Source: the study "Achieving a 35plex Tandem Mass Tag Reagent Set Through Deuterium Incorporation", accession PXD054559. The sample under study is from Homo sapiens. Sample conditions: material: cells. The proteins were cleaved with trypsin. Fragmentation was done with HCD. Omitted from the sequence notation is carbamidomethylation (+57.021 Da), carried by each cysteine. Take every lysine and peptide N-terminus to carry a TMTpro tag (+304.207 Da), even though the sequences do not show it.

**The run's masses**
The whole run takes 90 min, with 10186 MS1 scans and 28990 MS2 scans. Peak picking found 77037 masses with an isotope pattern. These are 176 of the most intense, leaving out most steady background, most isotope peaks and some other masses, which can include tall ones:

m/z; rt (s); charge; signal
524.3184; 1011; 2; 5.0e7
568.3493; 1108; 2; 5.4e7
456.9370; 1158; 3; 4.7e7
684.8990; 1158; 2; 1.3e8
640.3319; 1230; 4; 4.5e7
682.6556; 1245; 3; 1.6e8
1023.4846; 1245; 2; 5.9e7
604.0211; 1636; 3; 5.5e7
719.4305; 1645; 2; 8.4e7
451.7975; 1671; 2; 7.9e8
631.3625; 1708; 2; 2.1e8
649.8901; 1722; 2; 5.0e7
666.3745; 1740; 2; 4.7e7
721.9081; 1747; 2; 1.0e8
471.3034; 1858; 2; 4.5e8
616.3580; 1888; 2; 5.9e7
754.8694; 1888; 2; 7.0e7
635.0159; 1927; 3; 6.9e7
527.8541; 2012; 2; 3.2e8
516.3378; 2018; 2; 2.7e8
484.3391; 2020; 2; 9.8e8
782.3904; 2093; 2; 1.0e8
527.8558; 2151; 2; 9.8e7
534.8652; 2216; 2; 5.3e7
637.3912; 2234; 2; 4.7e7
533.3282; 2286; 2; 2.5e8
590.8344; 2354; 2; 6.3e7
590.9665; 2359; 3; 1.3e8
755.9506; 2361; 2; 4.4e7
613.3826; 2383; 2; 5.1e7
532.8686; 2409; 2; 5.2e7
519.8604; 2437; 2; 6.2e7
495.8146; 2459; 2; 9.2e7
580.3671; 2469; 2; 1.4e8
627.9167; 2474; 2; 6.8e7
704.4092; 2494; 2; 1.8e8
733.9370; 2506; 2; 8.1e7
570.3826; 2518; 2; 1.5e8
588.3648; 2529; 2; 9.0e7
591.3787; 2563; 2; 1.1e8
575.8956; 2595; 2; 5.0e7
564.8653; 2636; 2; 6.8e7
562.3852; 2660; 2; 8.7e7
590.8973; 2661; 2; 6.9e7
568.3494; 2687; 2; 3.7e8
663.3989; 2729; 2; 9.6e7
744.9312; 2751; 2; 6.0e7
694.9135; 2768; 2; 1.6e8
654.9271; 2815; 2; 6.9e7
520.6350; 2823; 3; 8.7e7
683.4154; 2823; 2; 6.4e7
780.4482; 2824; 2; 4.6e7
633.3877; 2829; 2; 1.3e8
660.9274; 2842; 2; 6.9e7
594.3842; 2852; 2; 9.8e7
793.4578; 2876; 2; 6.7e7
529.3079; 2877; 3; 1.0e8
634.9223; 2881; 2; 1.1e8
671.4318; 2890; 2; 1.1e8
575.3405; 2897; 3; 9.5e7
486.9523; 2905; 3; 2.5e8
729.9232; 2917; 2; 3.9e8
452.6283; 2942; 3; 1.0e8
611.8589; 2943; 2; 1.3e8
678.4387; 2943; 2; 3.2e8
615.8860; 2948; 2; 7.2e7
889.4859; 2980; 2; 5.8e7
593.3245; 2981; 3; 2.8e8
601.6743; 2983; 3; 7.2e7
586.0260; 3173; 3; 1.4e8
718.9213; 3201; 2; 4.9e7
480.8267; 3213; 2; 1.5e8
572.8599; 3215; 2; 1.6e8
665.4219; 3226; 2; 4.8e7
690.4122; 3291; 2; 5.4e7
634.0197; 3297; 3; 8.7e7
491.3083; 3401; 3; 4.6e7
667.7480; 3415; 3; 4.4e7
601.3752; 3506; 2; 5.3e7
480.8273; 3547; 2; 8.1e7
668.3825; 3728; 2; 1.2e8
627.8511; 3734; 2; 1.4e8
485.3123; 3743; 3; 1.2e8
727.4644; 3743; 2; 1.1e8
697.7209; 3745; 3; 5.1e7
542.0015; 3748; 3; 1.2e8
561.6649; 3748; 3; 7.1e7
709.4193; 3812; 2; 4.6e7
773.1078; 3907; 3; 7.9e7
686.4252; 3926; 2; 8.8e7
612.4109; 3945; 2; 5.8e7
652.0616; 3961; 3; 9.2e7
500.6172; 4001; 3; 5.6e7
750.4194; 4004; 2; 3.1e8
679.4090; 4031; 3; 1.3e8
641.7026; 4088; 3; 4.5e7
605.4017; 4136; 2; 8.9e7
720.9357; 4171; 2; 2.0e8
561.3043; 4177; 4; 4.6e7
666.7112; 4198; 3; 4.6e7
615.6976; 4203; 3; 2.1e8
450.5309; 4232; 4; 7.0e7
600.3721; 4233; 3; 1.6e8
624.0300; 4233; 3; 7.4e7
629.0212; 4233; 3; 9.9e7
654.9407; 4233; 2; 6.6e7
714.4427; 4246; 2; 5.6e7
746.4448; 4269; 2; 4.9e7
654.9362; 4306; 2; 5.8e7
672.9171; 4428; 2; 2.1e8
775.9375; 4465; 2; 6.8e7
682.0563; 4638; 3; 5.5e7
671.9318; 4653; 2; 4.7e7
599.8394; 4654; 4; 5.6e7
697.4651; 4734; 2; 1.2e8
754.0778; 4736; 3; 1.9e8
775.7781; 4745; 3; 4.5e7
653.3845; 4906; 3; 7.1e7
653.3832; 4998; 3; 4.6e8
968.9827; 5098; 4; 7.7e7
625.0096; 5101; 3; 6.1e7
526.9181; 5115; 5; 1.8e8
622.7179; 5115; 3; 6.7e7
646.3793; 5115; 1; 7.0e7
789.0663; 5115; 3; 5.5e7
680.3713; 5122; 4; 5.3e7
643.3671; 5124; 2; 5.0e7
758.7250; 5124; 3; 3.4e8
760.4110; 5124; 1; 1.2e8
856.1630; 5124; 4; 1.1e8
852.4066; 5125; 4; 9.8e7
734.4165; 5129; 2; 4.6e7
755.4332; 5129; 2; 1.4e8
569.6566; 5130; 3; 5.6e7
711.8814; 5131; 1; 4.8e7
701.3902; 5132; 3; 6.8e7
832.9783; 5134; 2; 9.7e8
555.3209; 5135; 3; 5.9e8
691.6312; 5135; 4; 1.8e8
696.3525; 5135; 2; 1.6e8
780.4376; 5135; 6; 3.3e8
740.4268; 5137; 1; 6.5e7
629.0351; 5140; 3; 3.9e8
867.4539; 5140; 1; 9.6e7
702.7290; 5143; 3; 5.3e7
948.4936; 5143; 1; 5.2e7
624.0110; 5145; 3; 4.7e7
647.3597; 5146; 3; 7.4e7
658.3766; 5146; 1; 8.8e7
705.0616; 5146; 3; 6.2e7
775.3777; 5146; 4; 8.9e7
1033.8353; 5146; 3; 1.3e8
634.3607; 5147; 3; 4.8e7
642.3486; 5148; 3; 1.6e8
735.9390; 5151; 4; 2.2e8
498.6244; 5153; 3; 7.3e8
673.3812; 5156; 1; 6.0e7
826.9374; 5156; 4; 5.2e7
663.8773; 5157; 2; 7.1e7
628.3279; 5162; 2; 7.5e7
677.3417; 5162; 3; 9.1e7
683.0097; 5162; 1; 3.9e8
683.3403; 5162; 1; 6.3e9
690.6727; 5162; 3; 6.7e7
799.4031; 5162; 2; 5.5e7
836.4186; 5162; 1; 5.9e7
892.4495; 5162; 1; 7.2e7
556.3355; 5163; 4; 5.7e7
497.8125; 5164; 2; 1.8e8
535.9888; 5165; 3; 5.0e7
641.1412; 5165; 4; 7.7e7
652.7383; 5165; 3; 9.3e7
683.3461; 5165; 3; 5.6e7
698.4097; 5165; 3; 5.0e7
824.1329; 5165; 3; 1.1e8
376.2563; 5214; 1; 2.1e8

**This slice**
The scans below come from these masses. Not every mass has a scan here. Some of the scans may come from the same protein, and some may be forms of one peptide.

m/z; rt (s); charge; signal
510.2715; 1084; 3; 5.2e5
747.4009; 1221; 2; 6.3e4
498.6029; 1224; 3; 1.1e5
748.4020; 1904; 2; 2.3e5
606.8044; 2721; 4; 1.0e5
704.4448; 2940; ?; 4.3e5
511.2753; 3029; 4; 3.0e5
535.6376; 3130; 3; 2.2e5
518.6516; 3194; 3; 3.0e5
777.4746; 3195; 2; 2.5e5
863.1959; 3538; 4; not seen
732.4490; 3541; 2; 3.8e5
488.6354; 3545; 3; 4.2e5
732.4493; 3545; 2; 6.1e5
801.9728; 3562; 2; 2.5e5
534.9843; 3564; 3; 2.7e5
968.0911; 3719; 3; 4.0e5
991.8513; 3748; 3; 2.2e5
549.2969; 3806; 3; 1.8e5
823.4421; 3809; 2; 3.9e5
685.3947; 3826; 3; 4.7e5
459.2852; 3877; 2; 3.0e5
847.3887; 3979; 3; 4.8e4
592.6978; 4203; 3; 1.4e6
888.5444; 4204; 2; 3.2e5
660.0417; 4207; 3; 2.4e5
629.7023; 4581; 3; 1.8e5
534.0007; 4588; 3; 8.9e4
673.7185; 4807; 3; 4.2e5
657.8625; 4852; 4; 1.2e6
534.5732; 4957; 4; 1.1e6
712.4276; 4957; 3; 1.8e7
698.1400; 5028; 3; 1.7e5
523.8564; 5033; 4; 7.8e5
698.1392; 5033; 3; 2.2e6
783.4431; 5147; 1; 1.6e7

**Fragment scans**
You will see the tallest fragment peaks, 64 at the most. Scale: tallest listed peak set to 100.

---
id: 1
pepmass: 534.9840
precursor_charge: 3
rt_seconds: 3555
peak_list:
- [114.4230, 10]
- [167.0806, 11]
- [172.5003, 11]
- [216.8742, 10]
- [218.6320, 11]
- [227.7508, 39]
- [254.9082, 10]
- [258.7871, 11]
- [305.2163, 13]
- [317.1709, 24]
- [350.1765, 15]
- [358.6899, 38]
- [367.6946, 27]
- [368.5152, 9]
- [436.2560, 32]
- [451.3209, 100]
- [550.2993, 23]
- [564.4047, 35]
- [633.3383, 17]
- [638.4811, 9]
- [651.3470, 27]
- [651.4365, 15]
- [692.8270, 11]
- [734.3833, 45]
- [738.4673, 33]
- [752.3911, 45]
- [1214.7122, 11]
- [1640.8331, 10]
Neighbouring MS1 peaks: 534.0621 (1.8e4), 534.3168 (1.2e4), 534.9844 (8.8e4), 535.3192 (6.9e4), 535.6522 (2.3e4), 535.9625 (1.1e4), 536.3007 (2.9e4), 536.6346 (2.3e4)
Candidate peptides: {"MNTTLSSLK": "very high, 99%"}
Source protein: Cytosolic phospholipase A2 (PLA2G4A, P47712)
Fragment assignments:
mz,ion
305.2163,tag ion
436.2560,b(1)
451.3209,y(1)
550.2993,b(2)
564.4047,y(2)
633.3383,b(3)-H2O
651.3470,b(3)
651.4365,y(3)
734.3833,b(4)-H2O
738.4673,y(4)
752.3911,b(4)

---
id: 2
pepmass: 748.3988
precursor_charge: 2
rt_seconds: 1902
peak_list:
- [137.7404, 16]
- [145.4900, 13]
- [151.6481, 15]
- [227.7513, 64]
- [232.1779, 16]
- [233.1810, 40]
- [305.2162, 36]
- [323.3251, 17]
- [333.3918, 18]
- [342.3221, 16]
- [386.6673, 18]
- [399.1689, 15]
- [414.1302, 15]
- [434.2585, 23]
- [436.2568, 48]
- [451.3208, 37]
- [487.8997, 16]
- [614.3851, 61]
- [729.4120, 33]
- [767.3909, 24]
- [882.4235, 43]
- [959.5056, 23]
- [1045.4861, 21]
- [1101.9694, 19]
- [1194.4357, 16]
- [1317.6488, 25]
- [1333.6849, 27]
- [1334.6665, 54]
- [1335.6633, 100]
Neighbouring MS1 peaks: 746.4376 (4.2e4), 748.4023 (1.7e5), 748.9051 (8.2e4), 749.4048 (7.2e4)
Candidate peptides: {"MTTEDYK": "very high, 99%"}
Source protein: Zinc finger protein 185 (ZNF185, O15231)
Fragment assignments:
mz,ion
305.2162,tag ion
436.2568,b(1)
451.3208,y(1)
614.3851,y(2)
729.4120,y(3)
767.3909,b(4)
882.4235,b(5)
959.5056,y(5)
1045.4861,b(6)

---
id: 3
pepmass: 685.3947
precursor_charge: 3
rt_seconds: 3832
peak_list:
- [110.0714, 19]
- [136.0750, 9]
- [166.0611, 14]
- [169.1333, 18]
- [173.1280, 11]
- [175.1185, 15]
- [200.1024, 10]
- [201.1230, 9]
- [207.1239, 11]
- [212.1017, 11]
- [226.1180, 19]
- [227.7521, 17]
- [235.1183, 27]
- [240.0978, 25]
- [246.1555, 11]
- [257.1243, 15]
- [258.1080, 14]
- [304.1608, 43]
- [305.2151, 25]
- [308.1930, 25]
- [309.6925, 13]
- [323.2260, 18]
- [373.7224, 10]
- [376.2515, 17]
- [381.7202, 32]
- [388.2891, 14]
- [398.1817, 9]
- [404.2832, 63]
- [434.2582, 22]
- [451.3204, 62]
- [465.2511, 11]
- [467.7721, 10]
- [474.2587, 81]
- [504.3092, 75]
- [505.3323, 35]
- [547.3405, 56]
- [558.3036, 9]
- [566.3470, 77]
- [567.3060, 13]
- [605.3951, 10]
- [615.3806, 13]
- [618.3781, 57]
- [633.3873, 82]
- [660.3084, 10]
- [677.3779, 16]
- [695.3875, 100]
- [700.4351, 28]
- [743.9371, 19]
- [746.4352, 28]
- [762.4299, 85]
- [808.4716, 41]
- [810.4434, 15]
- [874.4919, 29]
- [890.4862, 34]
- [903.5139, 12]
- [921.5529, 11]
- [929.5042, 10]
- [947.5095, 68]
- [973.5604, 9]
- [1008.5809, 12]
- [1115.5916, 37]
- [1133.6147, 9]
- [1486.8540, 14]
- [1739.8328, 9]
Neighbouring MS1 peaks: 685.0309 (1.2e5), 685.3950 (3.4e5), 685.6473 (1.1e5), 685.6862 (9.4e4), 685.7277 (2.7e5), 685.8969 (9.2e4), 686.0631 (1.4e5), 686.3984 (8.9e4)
Candidate peptides: {"VTQEQGVSLLEDK": "very high, 99%"}
Source protein: Unconventional myosin-IXb (MYO9B, Q13459)
Fragment assignments:
mz,ion
173.1280,internal SL-CO
201.1230,internal SL
240.0978,internal QE-H2O
258.1080,internal QE
305.2151,tag ion
404.2832,b(1)
451.3204,y(1)
505.3323,b(2)
566.3470,y(2)
605.3951,a(3)
615.3806,b(3)-H2O
633.3873,b(3)
677.3779,y(3)-H2O
695.3875,y(3)
762.4299,b(4)
808.4716,y(4)
890.4862,b(5)
921.5529,y(5)
929.5042,b(6)-H2O
947.5095,b(6)
1008.5809,y(6)
1115.5916,b(8)-H2O
1133.6147,b(8)

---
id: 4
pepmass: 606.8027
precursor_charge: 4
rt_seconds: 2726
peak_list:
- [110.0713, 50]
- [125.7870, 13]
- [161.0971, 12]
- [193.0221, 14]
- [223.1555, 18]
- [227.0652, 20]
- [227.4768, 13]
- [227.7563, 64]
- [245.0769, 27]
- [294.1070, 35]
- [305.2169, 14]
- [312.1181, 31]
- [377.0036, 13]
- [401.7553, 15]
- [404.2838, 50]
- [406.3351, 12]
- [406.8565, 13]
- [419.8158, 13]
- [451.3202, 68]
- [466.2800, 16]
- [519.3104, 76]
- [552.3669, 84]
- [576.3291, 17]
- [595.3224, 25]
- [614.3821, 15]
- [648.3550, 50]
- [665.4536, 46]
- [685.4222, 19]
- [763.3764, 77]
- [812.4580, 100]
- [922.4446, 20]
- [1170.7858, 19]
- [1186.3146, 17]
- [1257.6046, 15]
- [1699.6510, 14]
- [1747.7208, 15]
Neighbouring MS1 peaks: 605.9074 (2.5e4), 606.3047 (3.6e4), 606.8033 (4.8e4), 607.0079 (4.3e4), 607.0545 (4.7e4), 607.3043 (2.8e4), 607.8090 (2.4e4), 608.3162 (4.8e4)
Candidate peptides: {"VDEDEDDLEEEHITK": "very high, 99%"}
Source protein: ATP-dependent DNA helicase DDX11 (DDX11, Q96FC9) (or a close relative)
Fragment assignments:
mz,ion
110.0713,immonium H
227.0652,internal DE-H2O
245.0769,internal DE
305.2169,tag ion
401.7553,y(4) 2+
404.2838,b(1)
451.3202,y(1)
466.2800,y(5) 2+
519.3104,b(2)
552.3669,y(2)
595.3224,y(7) 2+
648.3550,b(3)
665.4536,y(3)
763.3764,b(4)

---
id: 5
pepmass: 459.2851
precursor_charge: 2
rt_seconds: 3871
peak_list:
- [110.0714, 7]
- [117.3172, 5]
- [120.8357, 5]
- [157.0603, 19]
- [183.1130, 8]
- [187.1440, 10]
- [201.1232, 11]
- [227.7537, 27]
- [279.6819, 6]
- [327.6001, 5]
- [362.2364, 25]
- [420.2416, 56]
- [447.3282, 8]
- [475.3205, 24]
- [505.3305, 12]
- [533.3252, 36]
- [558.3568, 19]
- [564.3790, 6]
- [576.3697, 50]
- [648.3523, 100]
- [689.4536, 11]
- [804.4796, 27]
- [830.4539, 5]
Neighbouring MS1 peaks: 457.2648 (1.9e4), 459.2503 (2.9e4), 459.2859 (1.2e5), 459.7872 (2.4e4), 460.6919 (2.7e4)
Candidate peptides: unknown

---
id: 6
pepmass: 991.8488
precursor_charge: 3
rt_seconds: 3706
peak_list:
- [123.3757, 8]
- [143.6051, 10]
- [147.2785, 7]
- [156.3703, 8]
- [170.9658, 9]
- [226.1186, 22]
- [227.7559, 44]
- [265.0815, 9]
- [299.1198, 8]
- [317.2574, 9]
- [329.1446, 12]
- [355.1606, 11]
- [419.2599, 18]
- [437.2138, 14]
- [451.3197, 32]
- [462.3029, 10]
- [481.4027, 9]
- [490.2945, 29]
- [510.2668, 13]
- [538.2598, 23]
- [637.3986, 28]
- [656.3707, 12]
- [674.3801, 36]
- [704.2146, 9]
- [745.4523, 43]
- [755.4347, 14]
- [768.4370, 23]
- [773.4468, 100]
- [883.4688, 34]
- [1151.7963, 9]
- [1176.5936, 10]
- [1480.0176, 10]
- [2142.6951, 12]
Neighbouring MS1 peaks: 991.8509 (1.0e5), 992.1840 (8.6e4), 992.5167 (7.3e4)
Candidate peptides: {"NAPSVPPQNTPQEAQQVDMWK": "high, 90%"}
Source protein: Cleavage stimulation factor subunit 3 (CSTF3, Q12996)
Fragment assignments:
mz,ion
226.1186,internal PQ
329.1446,internal QEA
355.1606,internal PQE
419.2599,b(1)
437.2138,internal PPQN
451.3197,y(1)
462.3029,a(2)
490.2945,b(2)
538.2598,internal PPQNT
637.3986,y(2)
656.3707,b(4)-H2O
674.3801,b(4)
745.4523,a(5)
755.4347,b(5)-H2O
768.4370,y(3)
773.4468,b(5)
883.4688,y(4)

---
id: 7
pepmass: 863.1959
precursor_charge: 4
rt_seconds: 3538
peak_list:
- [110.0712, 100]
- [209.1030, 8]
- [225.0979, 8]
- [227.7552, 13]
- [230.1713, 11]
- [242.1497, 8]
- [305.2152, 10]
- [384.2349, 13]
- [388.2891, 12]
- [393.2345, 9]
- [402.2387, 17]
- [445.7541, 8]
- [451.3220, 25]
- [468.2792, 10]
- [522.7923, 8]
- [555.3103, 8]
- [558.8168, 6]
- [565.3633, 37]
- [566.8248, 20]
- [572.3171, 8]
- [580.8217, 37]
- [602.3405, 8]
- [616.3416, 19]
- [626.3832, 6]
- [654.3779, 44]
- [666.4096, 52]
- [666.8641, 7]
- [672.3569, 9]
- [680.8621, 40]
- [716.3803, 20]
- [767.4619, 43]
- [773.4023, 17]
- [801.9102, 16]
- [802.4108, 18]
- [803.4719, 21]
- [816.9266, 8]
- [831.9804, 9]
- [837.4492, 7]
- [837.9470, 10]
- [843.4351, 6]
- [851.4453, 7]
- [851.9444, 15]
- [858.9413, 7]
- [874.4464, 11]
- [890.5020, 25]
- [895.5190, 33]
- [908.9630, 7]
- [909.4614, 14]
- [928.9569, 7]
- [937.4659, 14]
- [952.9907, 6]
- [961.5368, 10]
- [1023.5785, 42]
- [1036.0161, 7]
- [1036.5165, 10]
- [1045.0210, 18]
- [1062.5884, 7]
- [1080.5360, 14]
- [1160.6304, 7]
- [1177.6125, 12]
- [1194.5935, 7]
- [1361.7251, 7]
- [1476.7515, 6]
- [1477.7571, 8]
Candidate peptides: {"YSVLQQHAEANGVDGVDALDTASHTNK picked at isotope +1": "very high, 99%"}
Source protein: Sortilin (SORT1, Q99523)
Fragment assignments:
mz,ion
110.0712,immonium H
209.1030,internal HA
225.0979,internal SH
242.1497,internal LQ
305.2152,tag ion
393.2345,y(4)-H2O 2+
402.2387,y(4) 2+
445.7541,y(5) 2+
451.3220,y(1)
468.2792,b(1)
522.7923,y(7)-H2O 2+
555.3103,b(2)
565.3633,y(2)
580.8217,b(7) 2+
616.3416,b(8) 2+
626.3832,a(3)
654.3779,b(3)
666.4096,y(3)
680.8621,b(9) 2+
716.3803,b(10) 2+
767.4619,b(4)
773.4023,b(11) 2+
801.9102,b(12) 2+
802.4108,b(12) 2+ isotope
803.4719,y(4)
816.9266,y(13) 2+
851.4453,b(13) 2+
851.9444,b(13) 2+ isotope
874.4464,y(14) 2+
890.5020,y(5)
895.5190,b(5)
908.9630,b(14) 2+
909.4614,b(14) 2+ isotope
928.9569,b(15)-NH3 2+
937.4659,b(15) 2+
961.5368,y(6)
1023.5785,b(6)
1036.5165,y(18)-NH3 2+
1045.0210,y(18) 2+
1062.5884,y(7)
1160.6304,b(7)
1177.6125,y(8)
1361.7251,y(10)
1476.7515,y(11)
1477.7571,y(11) isotope

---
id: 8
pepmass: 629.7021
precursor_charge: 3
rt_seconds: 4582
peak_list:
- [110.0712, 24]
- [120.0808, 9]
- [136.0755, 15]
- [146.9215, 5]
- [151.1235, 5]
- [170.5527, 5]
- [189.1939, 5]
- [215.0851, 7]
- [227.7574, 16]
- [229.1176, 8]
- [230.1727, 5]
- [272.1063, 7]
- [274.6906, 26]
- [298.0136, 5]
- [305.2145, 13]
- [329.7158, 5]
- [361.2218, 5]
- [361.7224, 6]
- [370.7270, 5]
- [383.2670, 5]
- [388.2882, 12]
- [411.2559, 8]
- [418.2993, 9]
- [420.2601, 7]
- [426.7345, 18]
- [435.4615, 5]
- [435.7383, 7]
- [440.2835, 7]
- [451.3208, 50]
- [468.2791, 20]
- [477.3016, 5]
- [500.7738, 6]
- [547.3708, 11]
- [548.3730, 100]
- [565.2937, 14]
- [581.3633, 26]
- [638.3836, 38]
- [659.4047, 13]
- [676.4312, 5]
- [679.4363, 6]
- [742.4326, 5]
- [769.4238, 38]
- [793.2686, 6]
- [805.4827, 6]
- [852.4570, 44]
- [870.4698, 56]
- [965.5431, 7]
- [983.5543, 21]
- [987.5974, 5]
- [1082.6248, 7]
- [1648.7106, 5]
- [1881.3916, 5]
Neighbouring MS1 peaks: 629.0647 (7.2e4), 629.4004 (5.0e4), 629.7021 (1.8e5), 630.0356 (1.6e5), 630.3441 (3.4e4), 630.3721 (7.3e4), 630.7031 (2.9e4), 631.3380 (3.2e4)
Candidate peptides: {"YLGMTLVEQPK": "very high, 99%"}
Source protein: Low density lipoprotein receptor adapter protein 1 (LDLRAP1, Q5SW96)
Fragment assignments:
mz,ion
136.0755,immonium Y
229.1176,internal VE
274.6906,y(2) 2+
305.2145,tag ion
440.2835,a(1)
451.3208,y(1)
468.2791,b(1)
548.3730,y(2)
581.3633,b(2)
638.3836,b(3)
659.4047,y(3)-NH3
676.4312,y(3)
769.4238,b(4)
852.4570,b(5)-H2O
870.4698,b(5)
965.5431,b(6)-H2O
983.5543,b(6)
1082.6248,b(7)

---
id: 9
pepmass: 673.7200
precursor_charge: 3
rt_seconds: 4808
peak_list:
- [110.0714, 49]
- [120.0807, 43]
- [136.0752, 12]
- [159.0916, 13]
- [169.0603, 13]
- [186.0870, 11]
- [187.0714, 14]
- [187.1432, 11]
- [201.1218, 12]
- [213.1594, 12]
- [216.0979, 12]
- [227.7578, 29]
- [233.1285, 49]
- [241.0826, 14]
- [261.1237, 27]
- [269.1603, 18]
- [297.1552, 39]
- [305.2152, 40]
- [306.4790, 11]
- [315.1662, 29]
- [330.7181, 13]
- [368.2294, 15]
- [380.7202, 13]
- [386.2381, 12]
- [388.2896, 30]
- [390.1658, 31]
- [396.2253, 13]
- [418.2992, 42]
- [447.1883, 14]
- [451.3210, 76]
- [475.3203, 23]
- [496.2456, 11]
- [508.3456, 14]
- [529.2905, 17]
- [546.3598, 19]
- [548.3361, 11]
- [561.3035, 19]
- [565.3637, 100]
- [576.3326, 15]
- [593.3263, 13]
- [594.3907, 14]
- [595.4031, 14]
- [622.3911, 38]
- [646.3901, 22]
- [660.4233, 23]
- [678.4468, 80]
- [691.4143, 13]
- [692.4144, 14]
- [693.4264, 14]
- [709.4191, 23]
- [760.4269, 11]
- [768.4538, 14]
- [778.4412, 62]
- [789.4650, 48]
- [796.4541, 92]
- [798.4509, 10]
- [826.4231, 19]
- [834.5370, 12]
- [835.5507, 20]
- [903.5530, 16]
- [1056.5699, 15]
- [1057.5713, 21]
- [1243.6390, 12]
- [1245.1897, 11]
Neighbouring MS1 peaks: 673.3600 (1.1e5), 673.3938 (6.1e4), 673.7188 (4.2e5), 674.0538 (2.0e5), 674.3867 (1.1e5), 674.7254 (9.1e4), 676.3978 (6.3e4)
Candidate peptides: {"LGFSSPYEGVLNK": "very high, 99%"}
Source protein: Unconventional myosin-IXb (MYO9B, Q13459)
Fragment assignments:
mz,ion
120.0807,immonium F
136.0752,immonium Y
169.0603,internal EG-H2O
187.0714,internal EG
213.1594,internal VL
233.1285,internal PY-CO
261.1237,internal PY
305.2152,tag ion
390.1658,internal PYE
418.2992,b(1)
447.1883,internal PYEG
451.3210,y(1)
475.3203,b(2)
548.3361,y(2)-NH3
565.3637,y(2)
594.3907,a(3)
622.3911,b(3)
678.4468,y(3)
691.4143,b(4)-H2O
709.4191,b(4)
768.4538,a(5)
778.4412,b(5)-H2O
796.4541,b(5)
834.5370,y(5)
1056.5699,b(7)

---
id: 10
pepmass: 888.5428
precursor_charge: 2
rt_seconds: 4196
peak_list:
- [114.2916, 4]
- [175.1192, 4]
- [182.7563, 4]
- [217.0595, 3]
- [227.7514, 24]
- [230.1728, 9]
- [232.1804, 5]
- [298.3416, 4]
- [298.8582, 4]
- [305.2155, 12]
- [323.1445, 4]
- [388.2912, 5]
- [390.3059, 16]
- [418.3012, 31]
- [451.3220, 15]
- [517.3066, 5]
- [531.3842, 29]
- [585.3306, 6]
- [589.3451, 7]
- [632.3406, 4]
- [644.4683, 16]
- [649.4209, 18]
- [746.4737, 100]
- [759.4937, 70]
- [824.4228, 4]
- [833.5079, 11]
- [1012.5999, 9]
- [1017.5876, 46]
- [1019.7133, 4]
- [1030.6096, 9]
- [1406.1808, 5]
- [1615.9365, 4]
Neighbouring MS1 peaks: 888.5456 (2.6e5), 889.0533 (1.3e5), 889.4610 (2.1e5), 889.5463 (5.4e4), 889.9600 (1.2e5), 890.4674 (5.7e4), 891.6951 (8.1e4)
Candidate peptides: {"LLLDPSSPPTK": "very high, 99%"}
Source protein: Ragulator complex protein LAMTOR1 (LAMTOR1, Q6IAA8)
Fragment assignments:
mz,ion
305.2155,tag ion
390.3059,a(1)
418.3012,b(1)
451.3220,y(1)
531.3842,b(2)
644.4683,b(3)
649.4209,y(3)
746.4737,y(4)
759.4937,b(4)
833.5079,y(5)
1012.5999,b(7)-H2O
1017.5876,y(7)
1030.6096,b(7)

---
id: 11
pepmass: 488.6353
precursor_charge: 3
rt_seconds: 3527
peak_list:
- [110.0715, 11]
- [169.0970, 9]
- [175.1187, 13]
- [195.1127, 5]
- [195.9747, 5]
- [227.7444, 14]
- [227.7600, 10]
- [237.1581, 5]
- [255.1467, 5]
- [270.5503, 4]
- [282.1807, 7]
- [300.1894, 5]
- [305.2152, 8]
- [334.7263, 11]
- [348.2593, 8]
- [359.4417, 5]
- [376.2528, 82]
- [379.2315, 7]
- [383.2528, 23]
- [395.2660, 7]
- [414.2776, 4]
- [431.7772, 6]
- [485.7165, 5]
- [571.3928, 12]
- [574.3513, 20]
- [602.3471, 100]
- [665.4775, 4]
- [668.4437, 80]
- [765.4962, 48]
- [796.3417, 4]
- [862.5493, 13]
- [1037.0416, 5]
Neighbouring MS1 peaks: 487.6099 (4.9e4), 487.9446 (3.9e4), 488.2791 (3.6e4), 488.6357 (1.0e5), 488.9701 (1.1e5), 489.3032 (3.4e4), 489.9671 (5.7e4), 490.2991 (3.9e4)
Candidate peptides: {"APEPPPALIVR": "very high, 99%"}
Source protein: 3'-5' RNA helicase YTHDC2 (YTHDC2, Q9H6S0)
Fragment assignments:
mz,ion
169.0970,internal PA
175.1187,y(1)
195.1127,internal PP
282.1807,internal PAL
305.2152,tag ion
334.7263,y(6) 2+
348.2593,a(1)
376.2528,b(1)
379.2315,internal PPAL
383.2528,y(7) 2+
395.2660,internal PALI
431.7772,y(8) 2+
571.3928,y(5)
574.3513,a(3)
602.3471,b(3)
668.4437,y(6)
765.4962,y(7)
862.5493,y(8)

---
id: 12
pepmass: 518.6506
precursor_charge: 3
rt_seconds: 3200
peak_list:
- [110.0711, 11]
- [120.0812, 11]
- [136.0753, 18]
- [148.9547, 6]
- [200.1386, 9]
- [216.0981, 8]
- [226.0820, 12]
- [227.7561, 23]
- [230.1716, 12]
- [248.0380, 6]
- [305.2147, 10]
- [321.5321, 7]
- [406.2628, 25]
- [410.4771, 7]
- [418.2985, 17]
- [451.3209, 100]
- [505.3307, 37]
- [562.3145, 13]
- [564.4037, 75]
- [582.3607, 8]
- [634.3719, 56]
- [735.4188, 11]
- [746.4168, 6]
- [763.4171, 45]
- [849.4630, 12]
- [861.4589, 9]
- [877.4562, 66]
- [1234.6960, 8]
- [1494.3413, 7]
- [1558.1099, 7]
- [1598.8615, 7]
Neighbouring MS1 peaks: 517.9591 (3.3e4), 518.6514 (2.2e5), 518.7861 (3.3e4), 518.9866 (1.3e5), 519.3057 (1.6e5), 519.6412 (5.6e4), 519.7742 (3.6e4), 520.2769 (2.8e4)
Candidate peptides: {"TVEENILK": "very high, 99%"}
Source protein: Helicase SRCAP (SRCAP, Q6ZRS2)
Fragment assignments:
mz,ion
305.2147,tag ion
406.2628,b(1)
451.3209,y(1)
505.3307,b(2)
564.4037,y(2)
634.3719,b(3)
735.4188,a(4)
763.4171,b(4)
849.4630,a(5)
877.4562,b(5)

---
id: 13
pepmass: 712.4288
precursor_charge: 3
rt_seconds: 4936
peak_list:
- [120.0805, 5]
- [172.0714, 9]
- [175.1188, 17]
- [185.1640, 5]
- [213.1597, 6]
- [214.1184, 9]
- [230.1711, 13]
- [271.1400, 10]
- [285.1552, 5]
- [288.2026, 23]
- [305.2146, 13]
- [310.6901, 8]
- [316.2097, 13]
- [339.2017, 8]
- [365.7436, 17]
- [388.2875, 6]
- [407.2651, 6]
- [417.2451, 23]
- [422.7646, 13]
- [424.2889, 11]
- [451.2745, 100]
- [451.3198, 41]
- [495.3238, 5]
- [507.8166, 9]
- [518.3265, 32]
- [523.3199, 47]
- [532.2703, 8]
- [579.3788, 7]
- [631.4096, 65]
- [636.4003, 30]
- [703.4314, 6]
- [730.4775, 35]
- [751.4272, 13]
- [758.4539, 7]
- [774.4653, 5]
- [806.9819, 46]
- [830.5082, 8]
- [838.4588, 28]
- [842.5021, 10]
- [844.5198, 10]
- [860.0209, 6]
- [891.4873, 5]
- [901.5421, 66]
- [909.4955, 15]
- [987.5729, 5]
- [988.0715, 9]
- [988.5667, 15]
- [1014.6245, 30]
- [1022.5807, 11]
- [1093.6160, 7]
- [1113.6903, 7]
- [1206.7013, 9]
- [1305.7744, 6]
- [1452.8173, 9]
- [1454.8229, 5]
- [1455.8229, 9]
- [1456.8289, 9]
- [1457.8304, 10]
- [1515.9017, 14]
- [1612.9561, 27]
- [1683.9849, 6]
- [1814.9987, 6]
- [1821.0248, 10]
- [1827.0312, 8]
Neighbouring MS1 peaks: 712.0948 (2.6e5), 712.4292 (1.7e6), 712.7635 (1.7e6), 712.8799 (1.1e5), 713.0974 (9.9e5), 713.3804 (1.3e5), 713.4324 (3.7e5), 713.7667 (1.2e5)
Candidate peptides: {"FAPPLVIKEDELR": "very high, 99%"}
Source protein: Ornithine aminotransferase, mitochondrial (OAT, P04181)
Fragment assignments:
mz,ion
120.0805,immonium F
175.1188,y(1)
288.2026,y(2)
305.2146,tag ion
407.2651,internal PPLV
417.2451,y(3)
424.2889,a(1)
495.3238,a(2)
523.3199,b(2)
532.2703,y(4)
758.4539,y(10) 2+
806.9819,y(11) 2+
830.5082,b(5)
842.5021,y(12) 2+
860.0209,b(10) 2+
1093.6160,y(6)
1206.7013,y(7)
1305.7744,y(8)
1515.9017,y(10)
1612.9561,y(11)
1683.9849,y(12)
Apparently also in the isolation window: NVIVNGLVLASDGQK, 3+, precursor 712.43. Ions: y(1) 451.3198, b(2) 518.3265, y(2) 579.3788, b(3) 631.4096, y(3) 636.4003, b(4) 730.4775, y(4) 751.4272, y(5) 838.4588, b(5) 844.5198, b(6) 901.5421, y(6) 909.4955, b(7) 1014.6245, y(7) 1022.5807, b(8) 1113.6903

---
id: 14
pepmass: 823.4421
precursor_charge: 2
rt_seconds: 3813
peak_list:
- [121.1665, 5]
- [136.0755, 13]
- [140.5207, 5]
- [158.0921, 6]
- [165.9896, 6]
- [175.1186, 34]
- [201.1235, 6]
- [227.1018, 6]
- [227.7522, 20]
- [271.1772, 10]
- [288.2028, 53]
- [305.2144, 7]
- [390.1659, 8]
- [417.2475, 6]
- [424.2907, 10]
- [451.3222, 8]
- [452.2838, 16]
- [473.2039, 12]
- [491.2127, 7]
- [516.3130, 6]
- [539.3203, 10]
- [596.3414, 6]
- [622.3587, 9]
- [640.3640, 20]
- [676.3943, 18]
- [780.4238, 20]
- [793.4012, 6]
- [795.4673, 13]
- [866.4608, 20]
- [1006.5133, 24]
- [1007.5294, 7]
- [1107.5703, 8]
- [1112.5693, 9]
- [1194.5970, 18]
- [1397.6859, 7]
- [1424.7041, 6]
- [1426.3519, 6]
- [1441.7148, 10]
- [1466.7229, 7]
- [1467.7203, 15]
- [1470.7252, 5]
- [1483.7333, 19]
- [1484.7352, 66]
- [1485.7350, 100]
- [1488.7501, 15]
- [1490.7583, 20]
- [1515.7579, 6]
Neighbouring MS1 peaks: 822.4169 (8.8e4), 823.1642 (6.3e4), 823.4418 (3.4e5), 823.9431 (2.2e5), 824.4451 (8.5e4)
Candidate peptides: {"FSTPEYTVELR": "very high, 99%"}
Source protein: Rho GTPase-activating protein 27 (ARHGAP27, Q6ZUM4)
Fragment assignments:
mz,ion
136.0755,immonium Y
158.0921,y(1)-NH3
175.1186,y(1)
201.1235,internal TV
227.1018,internal PE
271.1772,y(2)-NH3
288.2028,y(2)
305.2144,tag ion
390.1659,internal PEY
417.2475,y(3)
424.2907,a(1)
452.2838,b(1)
491.2127,internal TPEY
516.3130,y(4)
539.3203,b(2)
622.3587,b(3)-H2O
640.3640,b(3)
780.4238,y(6)
866.4608,b(5)
1006.5133,y(8)
1107.5703,y(9)
1112.5693,b(7)-H2O
1194.5970,y(10)

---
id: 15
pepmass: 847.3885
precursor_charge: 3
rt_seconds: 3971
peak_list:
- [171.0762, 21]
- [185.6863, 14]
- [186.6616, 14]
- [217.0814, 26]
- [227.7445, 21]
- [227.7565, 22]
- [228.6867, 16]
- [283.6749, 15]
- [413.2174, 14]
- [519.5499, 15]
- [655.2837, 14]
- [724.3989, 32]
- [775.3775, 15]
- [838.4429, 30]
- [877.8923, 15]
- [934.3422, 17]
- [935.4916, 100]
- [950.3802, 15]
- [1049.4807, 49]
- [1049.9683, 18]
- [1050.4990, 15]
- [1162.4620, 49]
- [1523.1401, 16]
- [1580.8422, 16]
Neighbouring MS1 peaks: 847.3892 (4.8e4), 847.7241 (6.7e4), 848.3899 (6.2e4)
Candidate peptides: no peptide assigned

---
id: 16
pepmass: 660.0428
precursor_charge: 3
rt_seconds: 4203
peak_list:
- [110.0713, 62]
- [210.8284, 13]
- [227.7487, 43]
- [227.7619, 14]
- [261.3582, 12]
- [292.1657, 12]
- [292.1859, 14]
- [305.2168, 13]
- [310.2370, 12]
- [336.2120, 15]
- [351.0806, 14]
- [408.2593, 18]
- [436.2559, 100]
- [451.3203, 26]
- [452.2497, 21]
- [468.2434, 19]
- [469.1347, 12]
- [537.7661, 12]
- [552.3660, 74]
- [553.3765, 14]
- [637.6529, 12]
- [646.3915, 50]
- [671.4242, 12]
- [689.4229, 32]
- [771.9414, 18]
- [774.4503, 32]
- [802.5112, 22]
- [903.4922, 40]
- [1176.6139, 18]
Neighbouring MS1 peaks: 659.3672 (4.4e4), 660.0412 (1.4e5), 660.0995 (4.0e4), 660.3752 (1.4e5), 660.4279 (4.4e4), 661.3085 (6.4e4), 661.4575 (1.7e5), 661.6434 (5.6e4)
Candidate peptides: {"MPLQELCLHTK": "very high, 99%"}
Source protein: 3'-5' RNA helicase YTHDC2 (YTHDC2, Q9H6S0)
Fragment assignments:
mz,ion
110.0713,immonium H
305.2168,tag ion
336.2120,y(3)-H2O 2+
408.2593,a(1)
436.2559,b(1)
451.3203,y(1)
468.2434,internal PLQE
552.3660,y(2)
646.3915,b(3)
689.4229,y(3)
771.9414,y(10) 2+
774.4503,b(4)
802.5112,y(4)
903.4922,b(5)
1176.6139,b(7)

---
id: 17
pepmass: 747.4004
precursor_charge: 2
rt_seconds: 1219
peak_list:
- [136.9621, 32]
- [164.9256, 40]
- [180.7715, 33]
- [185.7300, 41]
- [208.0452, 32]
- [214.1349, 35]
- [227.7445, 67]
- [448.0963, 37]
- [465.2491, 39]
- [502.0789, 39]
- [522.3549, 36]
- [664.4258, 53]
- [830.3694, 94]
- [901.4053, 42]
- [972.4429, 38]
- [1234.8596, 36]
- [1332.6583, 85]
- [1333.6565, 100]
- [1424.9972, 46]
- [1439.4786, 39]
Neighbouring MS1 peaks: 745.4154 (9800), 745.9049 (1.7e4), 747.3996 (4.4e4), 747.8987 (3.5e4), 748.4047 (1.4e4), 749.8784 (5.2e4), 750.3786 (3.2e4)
Candidate peptides: {"CYSDAAAK": "very high, 98%"}
Source protein: Plakophilin-3 (PKP3, Q9Y446)
Fragment assignments:
mz,ion
465.2491,b(1)
522.3549,y(2)
664.4258,y(4)
830.3694,b(4)
901.4053,b(5)
972.4429,b(6)

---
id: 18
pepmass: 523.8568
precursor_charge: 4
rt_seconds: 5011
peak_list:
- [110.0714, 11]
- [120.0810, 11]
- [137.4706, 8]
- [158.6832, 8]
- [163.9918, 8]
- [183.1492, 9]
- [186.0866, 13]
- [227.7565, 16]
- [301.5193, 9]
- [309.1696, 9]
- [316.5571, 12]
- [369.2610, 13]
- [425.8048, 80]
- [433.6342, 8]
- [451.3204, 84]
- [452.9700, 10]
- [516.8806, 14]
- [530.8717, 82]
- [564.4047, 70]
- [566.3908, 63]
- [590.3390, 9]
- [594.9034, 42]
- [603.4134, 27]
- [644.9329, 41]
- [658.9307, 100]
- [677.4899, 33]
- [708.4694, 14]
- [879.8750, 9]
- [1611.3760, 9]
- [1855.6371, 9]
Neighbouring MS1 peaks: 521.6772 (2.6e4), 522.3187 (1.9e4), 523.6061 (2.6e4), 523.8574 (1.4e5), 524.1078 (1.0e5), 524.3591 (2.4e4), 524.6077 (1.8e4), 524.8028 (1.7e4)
Candidate peptides: {"KLPLAGQVLLK": "very high, 99%"}
Source protein: Insulin-like growth factor 2 mRNA-binding protein 2 (IGF2BP2, Q9Y6M1)
Fragment assignments:
mz,ion
186.0866,internal GQ
369.2610,b(1) 2+
425.8048,b(2) 2+
451.3204,y(1)
530.8717,b(4) 2+
564.4047,y(2)
566.3908,b(5) 2+
594.9034,b(6) 2+
658.9307,b(7) 2+
677.4899,y(3)
708.4694,b(8) 2+

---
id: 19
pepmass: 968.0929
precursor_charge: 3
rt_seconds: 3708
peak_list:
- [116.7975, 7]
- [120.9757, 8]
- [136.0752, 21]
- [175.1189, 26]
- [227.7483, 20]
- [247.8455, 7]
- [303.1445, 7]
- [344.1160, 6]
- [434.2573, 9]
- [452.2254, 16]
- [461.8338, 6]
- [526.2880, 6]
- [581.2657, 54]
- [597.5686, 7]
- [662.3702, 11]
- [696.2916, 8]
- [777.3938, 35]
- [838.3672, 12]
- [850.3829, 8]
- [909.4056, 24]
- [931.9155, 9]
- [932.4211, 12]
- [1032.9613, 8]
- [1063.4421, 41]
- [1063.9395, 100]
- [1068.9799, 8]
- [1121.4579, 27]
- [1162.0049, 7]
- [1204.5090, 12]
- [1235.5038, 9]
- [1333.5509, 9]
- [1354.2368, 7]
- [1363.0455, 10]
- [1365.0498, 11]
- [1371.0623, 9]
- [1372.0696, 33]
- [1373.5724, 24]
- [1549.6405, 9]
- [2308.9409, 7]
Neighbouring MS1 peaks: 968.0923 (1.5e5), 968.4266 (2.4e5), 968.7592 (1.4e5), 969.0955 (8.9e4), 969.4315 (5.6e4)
Candidate peptides: {"ELDDYREESEEYMAAADEYNR": "very high, 99%"}
Source protein: Occludin (OCLN, Q16625)
Fragment assignments:
mz,ion
136.0752,immonium Y
175.1189,y(1)
434.2573,b(1)
452.2254,y(3)
581.2657,y(4)
662.3702,b(3)
696.2916,y(5)
777.3938,b(4)
838.3672,y(7)
850.3829,b(11) 2+
909.4056,y(8)
931.9155,b(12) 2+
932.4211,b(12) 2+ isotope
1032.9613,b(14) 2+
1063.4421,y(17) 2+
1063.9395,y(17) 2+ isotope

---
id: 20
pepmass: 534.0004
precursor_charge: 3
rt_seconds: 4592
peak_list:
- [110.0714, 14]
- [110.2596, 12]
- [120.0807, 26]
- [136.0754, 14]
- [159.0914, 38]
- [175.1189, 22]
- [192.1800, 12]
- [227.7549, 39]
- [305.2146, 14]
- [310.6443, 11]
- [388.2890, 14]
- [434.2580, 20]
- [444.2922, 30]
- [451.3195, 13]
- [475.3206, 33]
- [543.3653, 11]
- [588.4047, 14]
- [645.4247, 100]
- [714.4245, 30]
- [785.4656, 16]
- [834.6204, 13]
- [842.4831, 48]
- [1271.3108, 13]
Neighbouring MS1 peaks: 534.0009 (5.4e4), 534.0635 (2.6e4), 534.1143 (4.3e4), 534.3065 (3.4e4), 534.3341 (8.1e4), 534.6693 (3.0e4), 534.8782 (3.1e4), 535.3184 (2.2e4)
Candidate peptides: {"GLLGIGAGNVAVVR": "very high, 99%"}
Source protein: Major facilitator superfamily domain-containing protein 8 (MFSD8, Q8NHS3)
Fragment assignments:
mz,ion
175.1189,y(1)
305.2146,tag ion
444.2922,y(4)
475.3206,b(2)
543.3653,y(5)
588.4047,b(3)
645.4247,b(4)
714.4245,y(7)
785.4656,y(8)
842.4831,y(9)

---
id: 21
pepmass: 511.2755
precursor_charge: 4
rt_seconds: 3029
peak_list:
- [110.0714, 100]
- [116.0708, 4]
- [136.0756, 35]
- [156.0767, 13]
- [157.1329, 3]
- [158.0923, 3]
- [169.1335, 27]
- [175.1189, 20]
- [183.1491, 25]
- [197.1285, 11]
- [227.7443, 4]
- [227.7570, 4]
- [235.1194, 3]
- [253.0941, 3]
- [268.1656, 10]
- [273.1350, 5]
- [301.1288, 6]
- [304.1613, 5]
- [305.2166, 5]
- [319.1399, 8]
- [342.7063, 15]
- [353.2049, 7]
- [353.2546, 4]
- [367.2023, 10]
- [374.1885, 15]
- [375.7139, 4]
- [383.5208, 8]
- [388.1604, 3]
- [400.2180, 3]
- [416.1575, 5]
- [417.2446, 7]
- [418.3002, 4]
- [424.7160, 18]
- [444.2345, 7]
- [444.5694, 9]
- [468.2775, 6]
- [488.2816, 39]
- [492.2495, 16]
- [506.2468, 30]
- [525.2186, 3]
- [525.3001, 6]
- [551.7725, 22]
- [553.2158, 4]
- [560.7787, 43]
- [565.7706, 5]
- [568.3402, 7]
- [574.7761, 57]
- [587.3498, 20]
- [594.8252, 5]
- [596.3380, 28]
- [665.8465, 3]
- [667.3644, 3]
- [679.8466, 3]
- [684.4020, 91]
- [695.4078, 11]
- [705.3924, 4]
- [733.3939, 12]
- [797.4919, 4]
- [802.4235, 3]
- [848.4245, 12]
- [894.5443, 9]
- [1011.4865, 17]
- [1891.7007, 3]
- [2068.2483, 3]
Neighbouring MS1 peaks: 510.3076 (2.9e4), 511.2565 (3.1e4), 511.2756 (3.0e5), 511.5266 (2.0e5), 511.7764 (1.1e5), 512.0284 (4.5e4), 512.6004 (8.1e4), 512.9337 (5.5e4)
Candidate peptides: {"YGAHN[+0.9840]YHPLPVALER": "very high, 99%"}
Source protein: Ornithine aminotransferase, mitochondrial (OAT, P04181)
Fragment assignments:
mz,ion
110.0714,immonium H
136.0756,immonium Y
158.0923,y(1)-NH3
169.1335,internal PV-CO
175.1189,y(1)
197.1285,internal PV
235.1194,internal HP
253.0941,internal HN[+0.9840]
268.1656,internal PVA
273.1350,internal YH-CO
301.1288,internal YH
304.1613,y(2)
305.2166,tag ion
342.7063,y(6) 2+
367.2023,b(4) 2+
383.5208,b(7) 3+
400.2180,y(3)-NH3
416.1575,internal HN[+0.9840]Y
417.2446,y(3)
424.7160,b(5) 2+
468.2775,b(1)
488.2816,y(4)
506.2468,b(6) 2+
525.3001,b(2)
553.2158,internal HN[+0.9840]YH
565.7706,b(7)-H2O 2+
568.3402,a(3)
574.7761,b(7) 2+
587.3498,y(5)
596.3380,b(3)
679.8466,b(9) 2+
684.4020,y(6)
733.3939,b(4)
797.4919,y(7)
848.4245,b(5)
894.5443,y(8)
1011.4865,b(6)

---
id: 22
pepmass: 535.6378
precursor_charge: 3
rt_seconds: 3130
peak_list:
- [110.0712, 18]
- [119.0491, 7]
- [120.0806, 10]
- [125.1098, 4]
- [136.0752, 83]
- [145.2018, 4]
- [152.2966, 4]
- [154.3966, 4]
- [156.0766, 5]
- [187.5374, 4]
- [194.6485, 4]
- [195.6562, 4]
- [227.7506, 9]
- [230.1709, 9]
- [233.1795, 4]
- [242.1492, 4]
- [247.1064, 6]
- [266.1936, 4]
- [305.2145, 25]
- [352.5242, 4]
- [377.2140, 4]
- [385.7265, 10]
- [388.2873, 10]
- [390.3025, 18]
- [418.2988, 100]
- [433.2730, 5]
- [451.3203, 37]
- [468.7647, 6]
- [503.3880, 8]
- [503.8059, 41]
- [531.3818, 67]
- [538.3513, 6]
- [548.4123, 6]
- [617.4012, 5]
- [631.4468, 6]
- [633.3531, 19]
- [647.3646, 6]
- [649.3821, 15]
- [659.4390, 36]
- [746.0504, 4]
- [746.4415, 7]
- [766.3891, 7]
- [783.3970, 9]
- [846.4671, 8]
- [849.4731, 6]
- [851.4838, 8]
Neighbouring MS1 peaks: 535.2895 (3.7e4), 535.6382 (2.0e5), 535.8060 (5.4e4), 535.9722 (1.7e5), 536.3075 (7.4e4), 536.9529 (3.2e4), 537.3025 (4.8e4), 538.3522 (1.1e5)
Candidate peptides: {"LIQYDCGK": "high, 95%"}
Source protein: Helicase SRCAP (SRCAP, Q6ZRS2)
Fragment assignments:
mz,ion
136.0752,immonium Y
242.1492,internal IQ
305.2145,tag ion
390.3025,a(1)
418.2988,b(1)
451.3203,y(1)
503.3880,a(2)
531.3818,b(2)
631.4468,a(3)
659.4390,b(3)
783.3970,y(4)

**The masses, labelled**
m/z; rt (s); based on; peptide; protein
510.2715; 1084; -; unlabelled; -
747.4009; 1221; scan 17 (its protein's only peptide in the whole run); CYSDAAAK; PKP3 (rests on one peptide)
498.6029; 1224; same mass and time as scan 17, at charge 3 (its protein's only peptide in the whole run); CYSDAAAK; PKP3 (rests on one peptide)
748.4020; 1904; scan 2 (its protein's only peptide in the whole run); MTTEDYK; ZNF185 (rests on one peptide)
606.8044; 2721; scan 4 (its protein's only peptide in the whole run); VDEDEDDLEEEHITK; DDX11 (or a close relative) (rests on one peptide)
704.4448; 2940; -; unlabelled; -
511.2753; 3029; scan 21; YGAHN[+0.9840]YHPLPVALER; OAT
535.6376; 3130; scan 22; LIQYDCGK; SRCAP
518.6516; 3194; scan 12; TVEENILK; SRCAP
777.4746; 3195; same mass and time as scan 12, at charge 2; TVEENILK; SRCAP
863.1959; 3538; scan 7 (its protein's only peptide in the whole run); YSVLQQHAEANGVDGVDALDTASHTNK picked at isotope +1; SORT1 (rests on one peptide)
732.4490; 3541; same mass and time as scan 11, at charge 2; APEPPPALIVR; YTHDC2
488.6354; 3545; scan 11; APEPPPALIVR; YTHDC2
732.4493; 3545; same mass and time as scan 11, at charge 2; APEPPPALIVR; YTHDC2
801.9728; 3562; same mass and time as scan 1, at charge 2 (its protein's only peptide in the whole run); MNTTLSSLK; PLA2G4A (rests on one peptide)
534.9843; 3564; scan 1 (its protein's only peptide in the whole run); MNTTLSSLK; PLA2G4A (rests on one peptide)
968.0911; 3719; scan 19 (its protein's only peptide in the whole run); ELDDYREESEEYMAAADEYNR; OCLN (rests on one peptide)
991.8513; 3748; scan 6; NAPSVPPQNTPQEAQQVDMWK; CSTF3
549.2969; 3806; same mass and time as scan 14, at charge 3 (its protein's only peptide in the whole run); FSTPEYTVELR; ARHGAP27 (rests on one peptide)
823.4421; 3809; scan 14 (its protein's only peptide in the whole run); FSTPEYTVELR; ARHGAP27 (rests on one peptide)
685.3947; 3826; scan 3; VTQEQGVSLLEDK; MYO9B
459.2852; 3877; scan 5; unlabelled; -
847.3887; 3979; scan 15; unlabelled; -
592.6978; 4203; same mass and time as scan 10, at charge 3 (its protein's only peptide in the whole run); LLLDPSSPPTK; LAMTOR1 (rests on one peptide)
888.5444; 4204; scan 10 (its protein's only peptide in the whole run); LLLDPSSPPTK; LAMTOR1 (rests on one peptide)
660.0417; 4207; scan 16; MPLQELCLHTK; YTHDC2
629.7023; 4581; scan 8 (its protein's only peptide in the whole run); YLGMTLVEQPK; LDLRAP1 (rests on one peptide)
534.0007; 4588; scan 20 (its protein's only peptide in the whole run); GLLGIGAGNVAVVR; MFSD8 (rests on one peptide)
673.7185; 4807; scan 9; LGFSSPYEGVLNK; MYO9B
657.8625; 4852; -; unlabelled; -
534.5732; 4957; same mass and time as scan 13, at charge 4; FAPPLVIKEDELR; OAT
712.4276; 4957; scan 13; FAPPLVIKEDELR; OAT
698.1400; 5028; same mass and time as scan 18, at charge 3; KLPLAGQVLLK; IGF2BP2
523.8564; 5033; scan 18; KLPLAGQVLLK; IGF2BP2
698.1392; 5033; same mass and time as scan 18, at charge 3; KLPLAGQVLLK; IGF2BP2
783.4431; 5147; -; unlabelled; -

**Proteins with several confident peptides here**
- Scans 3 and 9: 2 peptides of Unconventional myosin-IXb (MYO9B, Q13459). These scans cover residues 1182-1194 and 1922-1934 of its 2157 residues.
- Scans 11 and 16: 2 peptides of 3'-5' RNA helicase YTHDC2 (YTHDC2, Q9H6S0). These scans cover residues 771-781 and 797-807 of its 1430 residues.
- Scans 12 and 22: 2 peptides of Helicase SRCAP (SRCAP, Q6ZRS2). These scans cover residues 2037-2044 and 2171-2178 of its 3230 residues.
- Scans 13 and 21: 2 peptides of Ornithine aminotransferase, mitochondrial (OAT, P04181). These scans cover residues 50-64 and 414-426 of its 439 residues.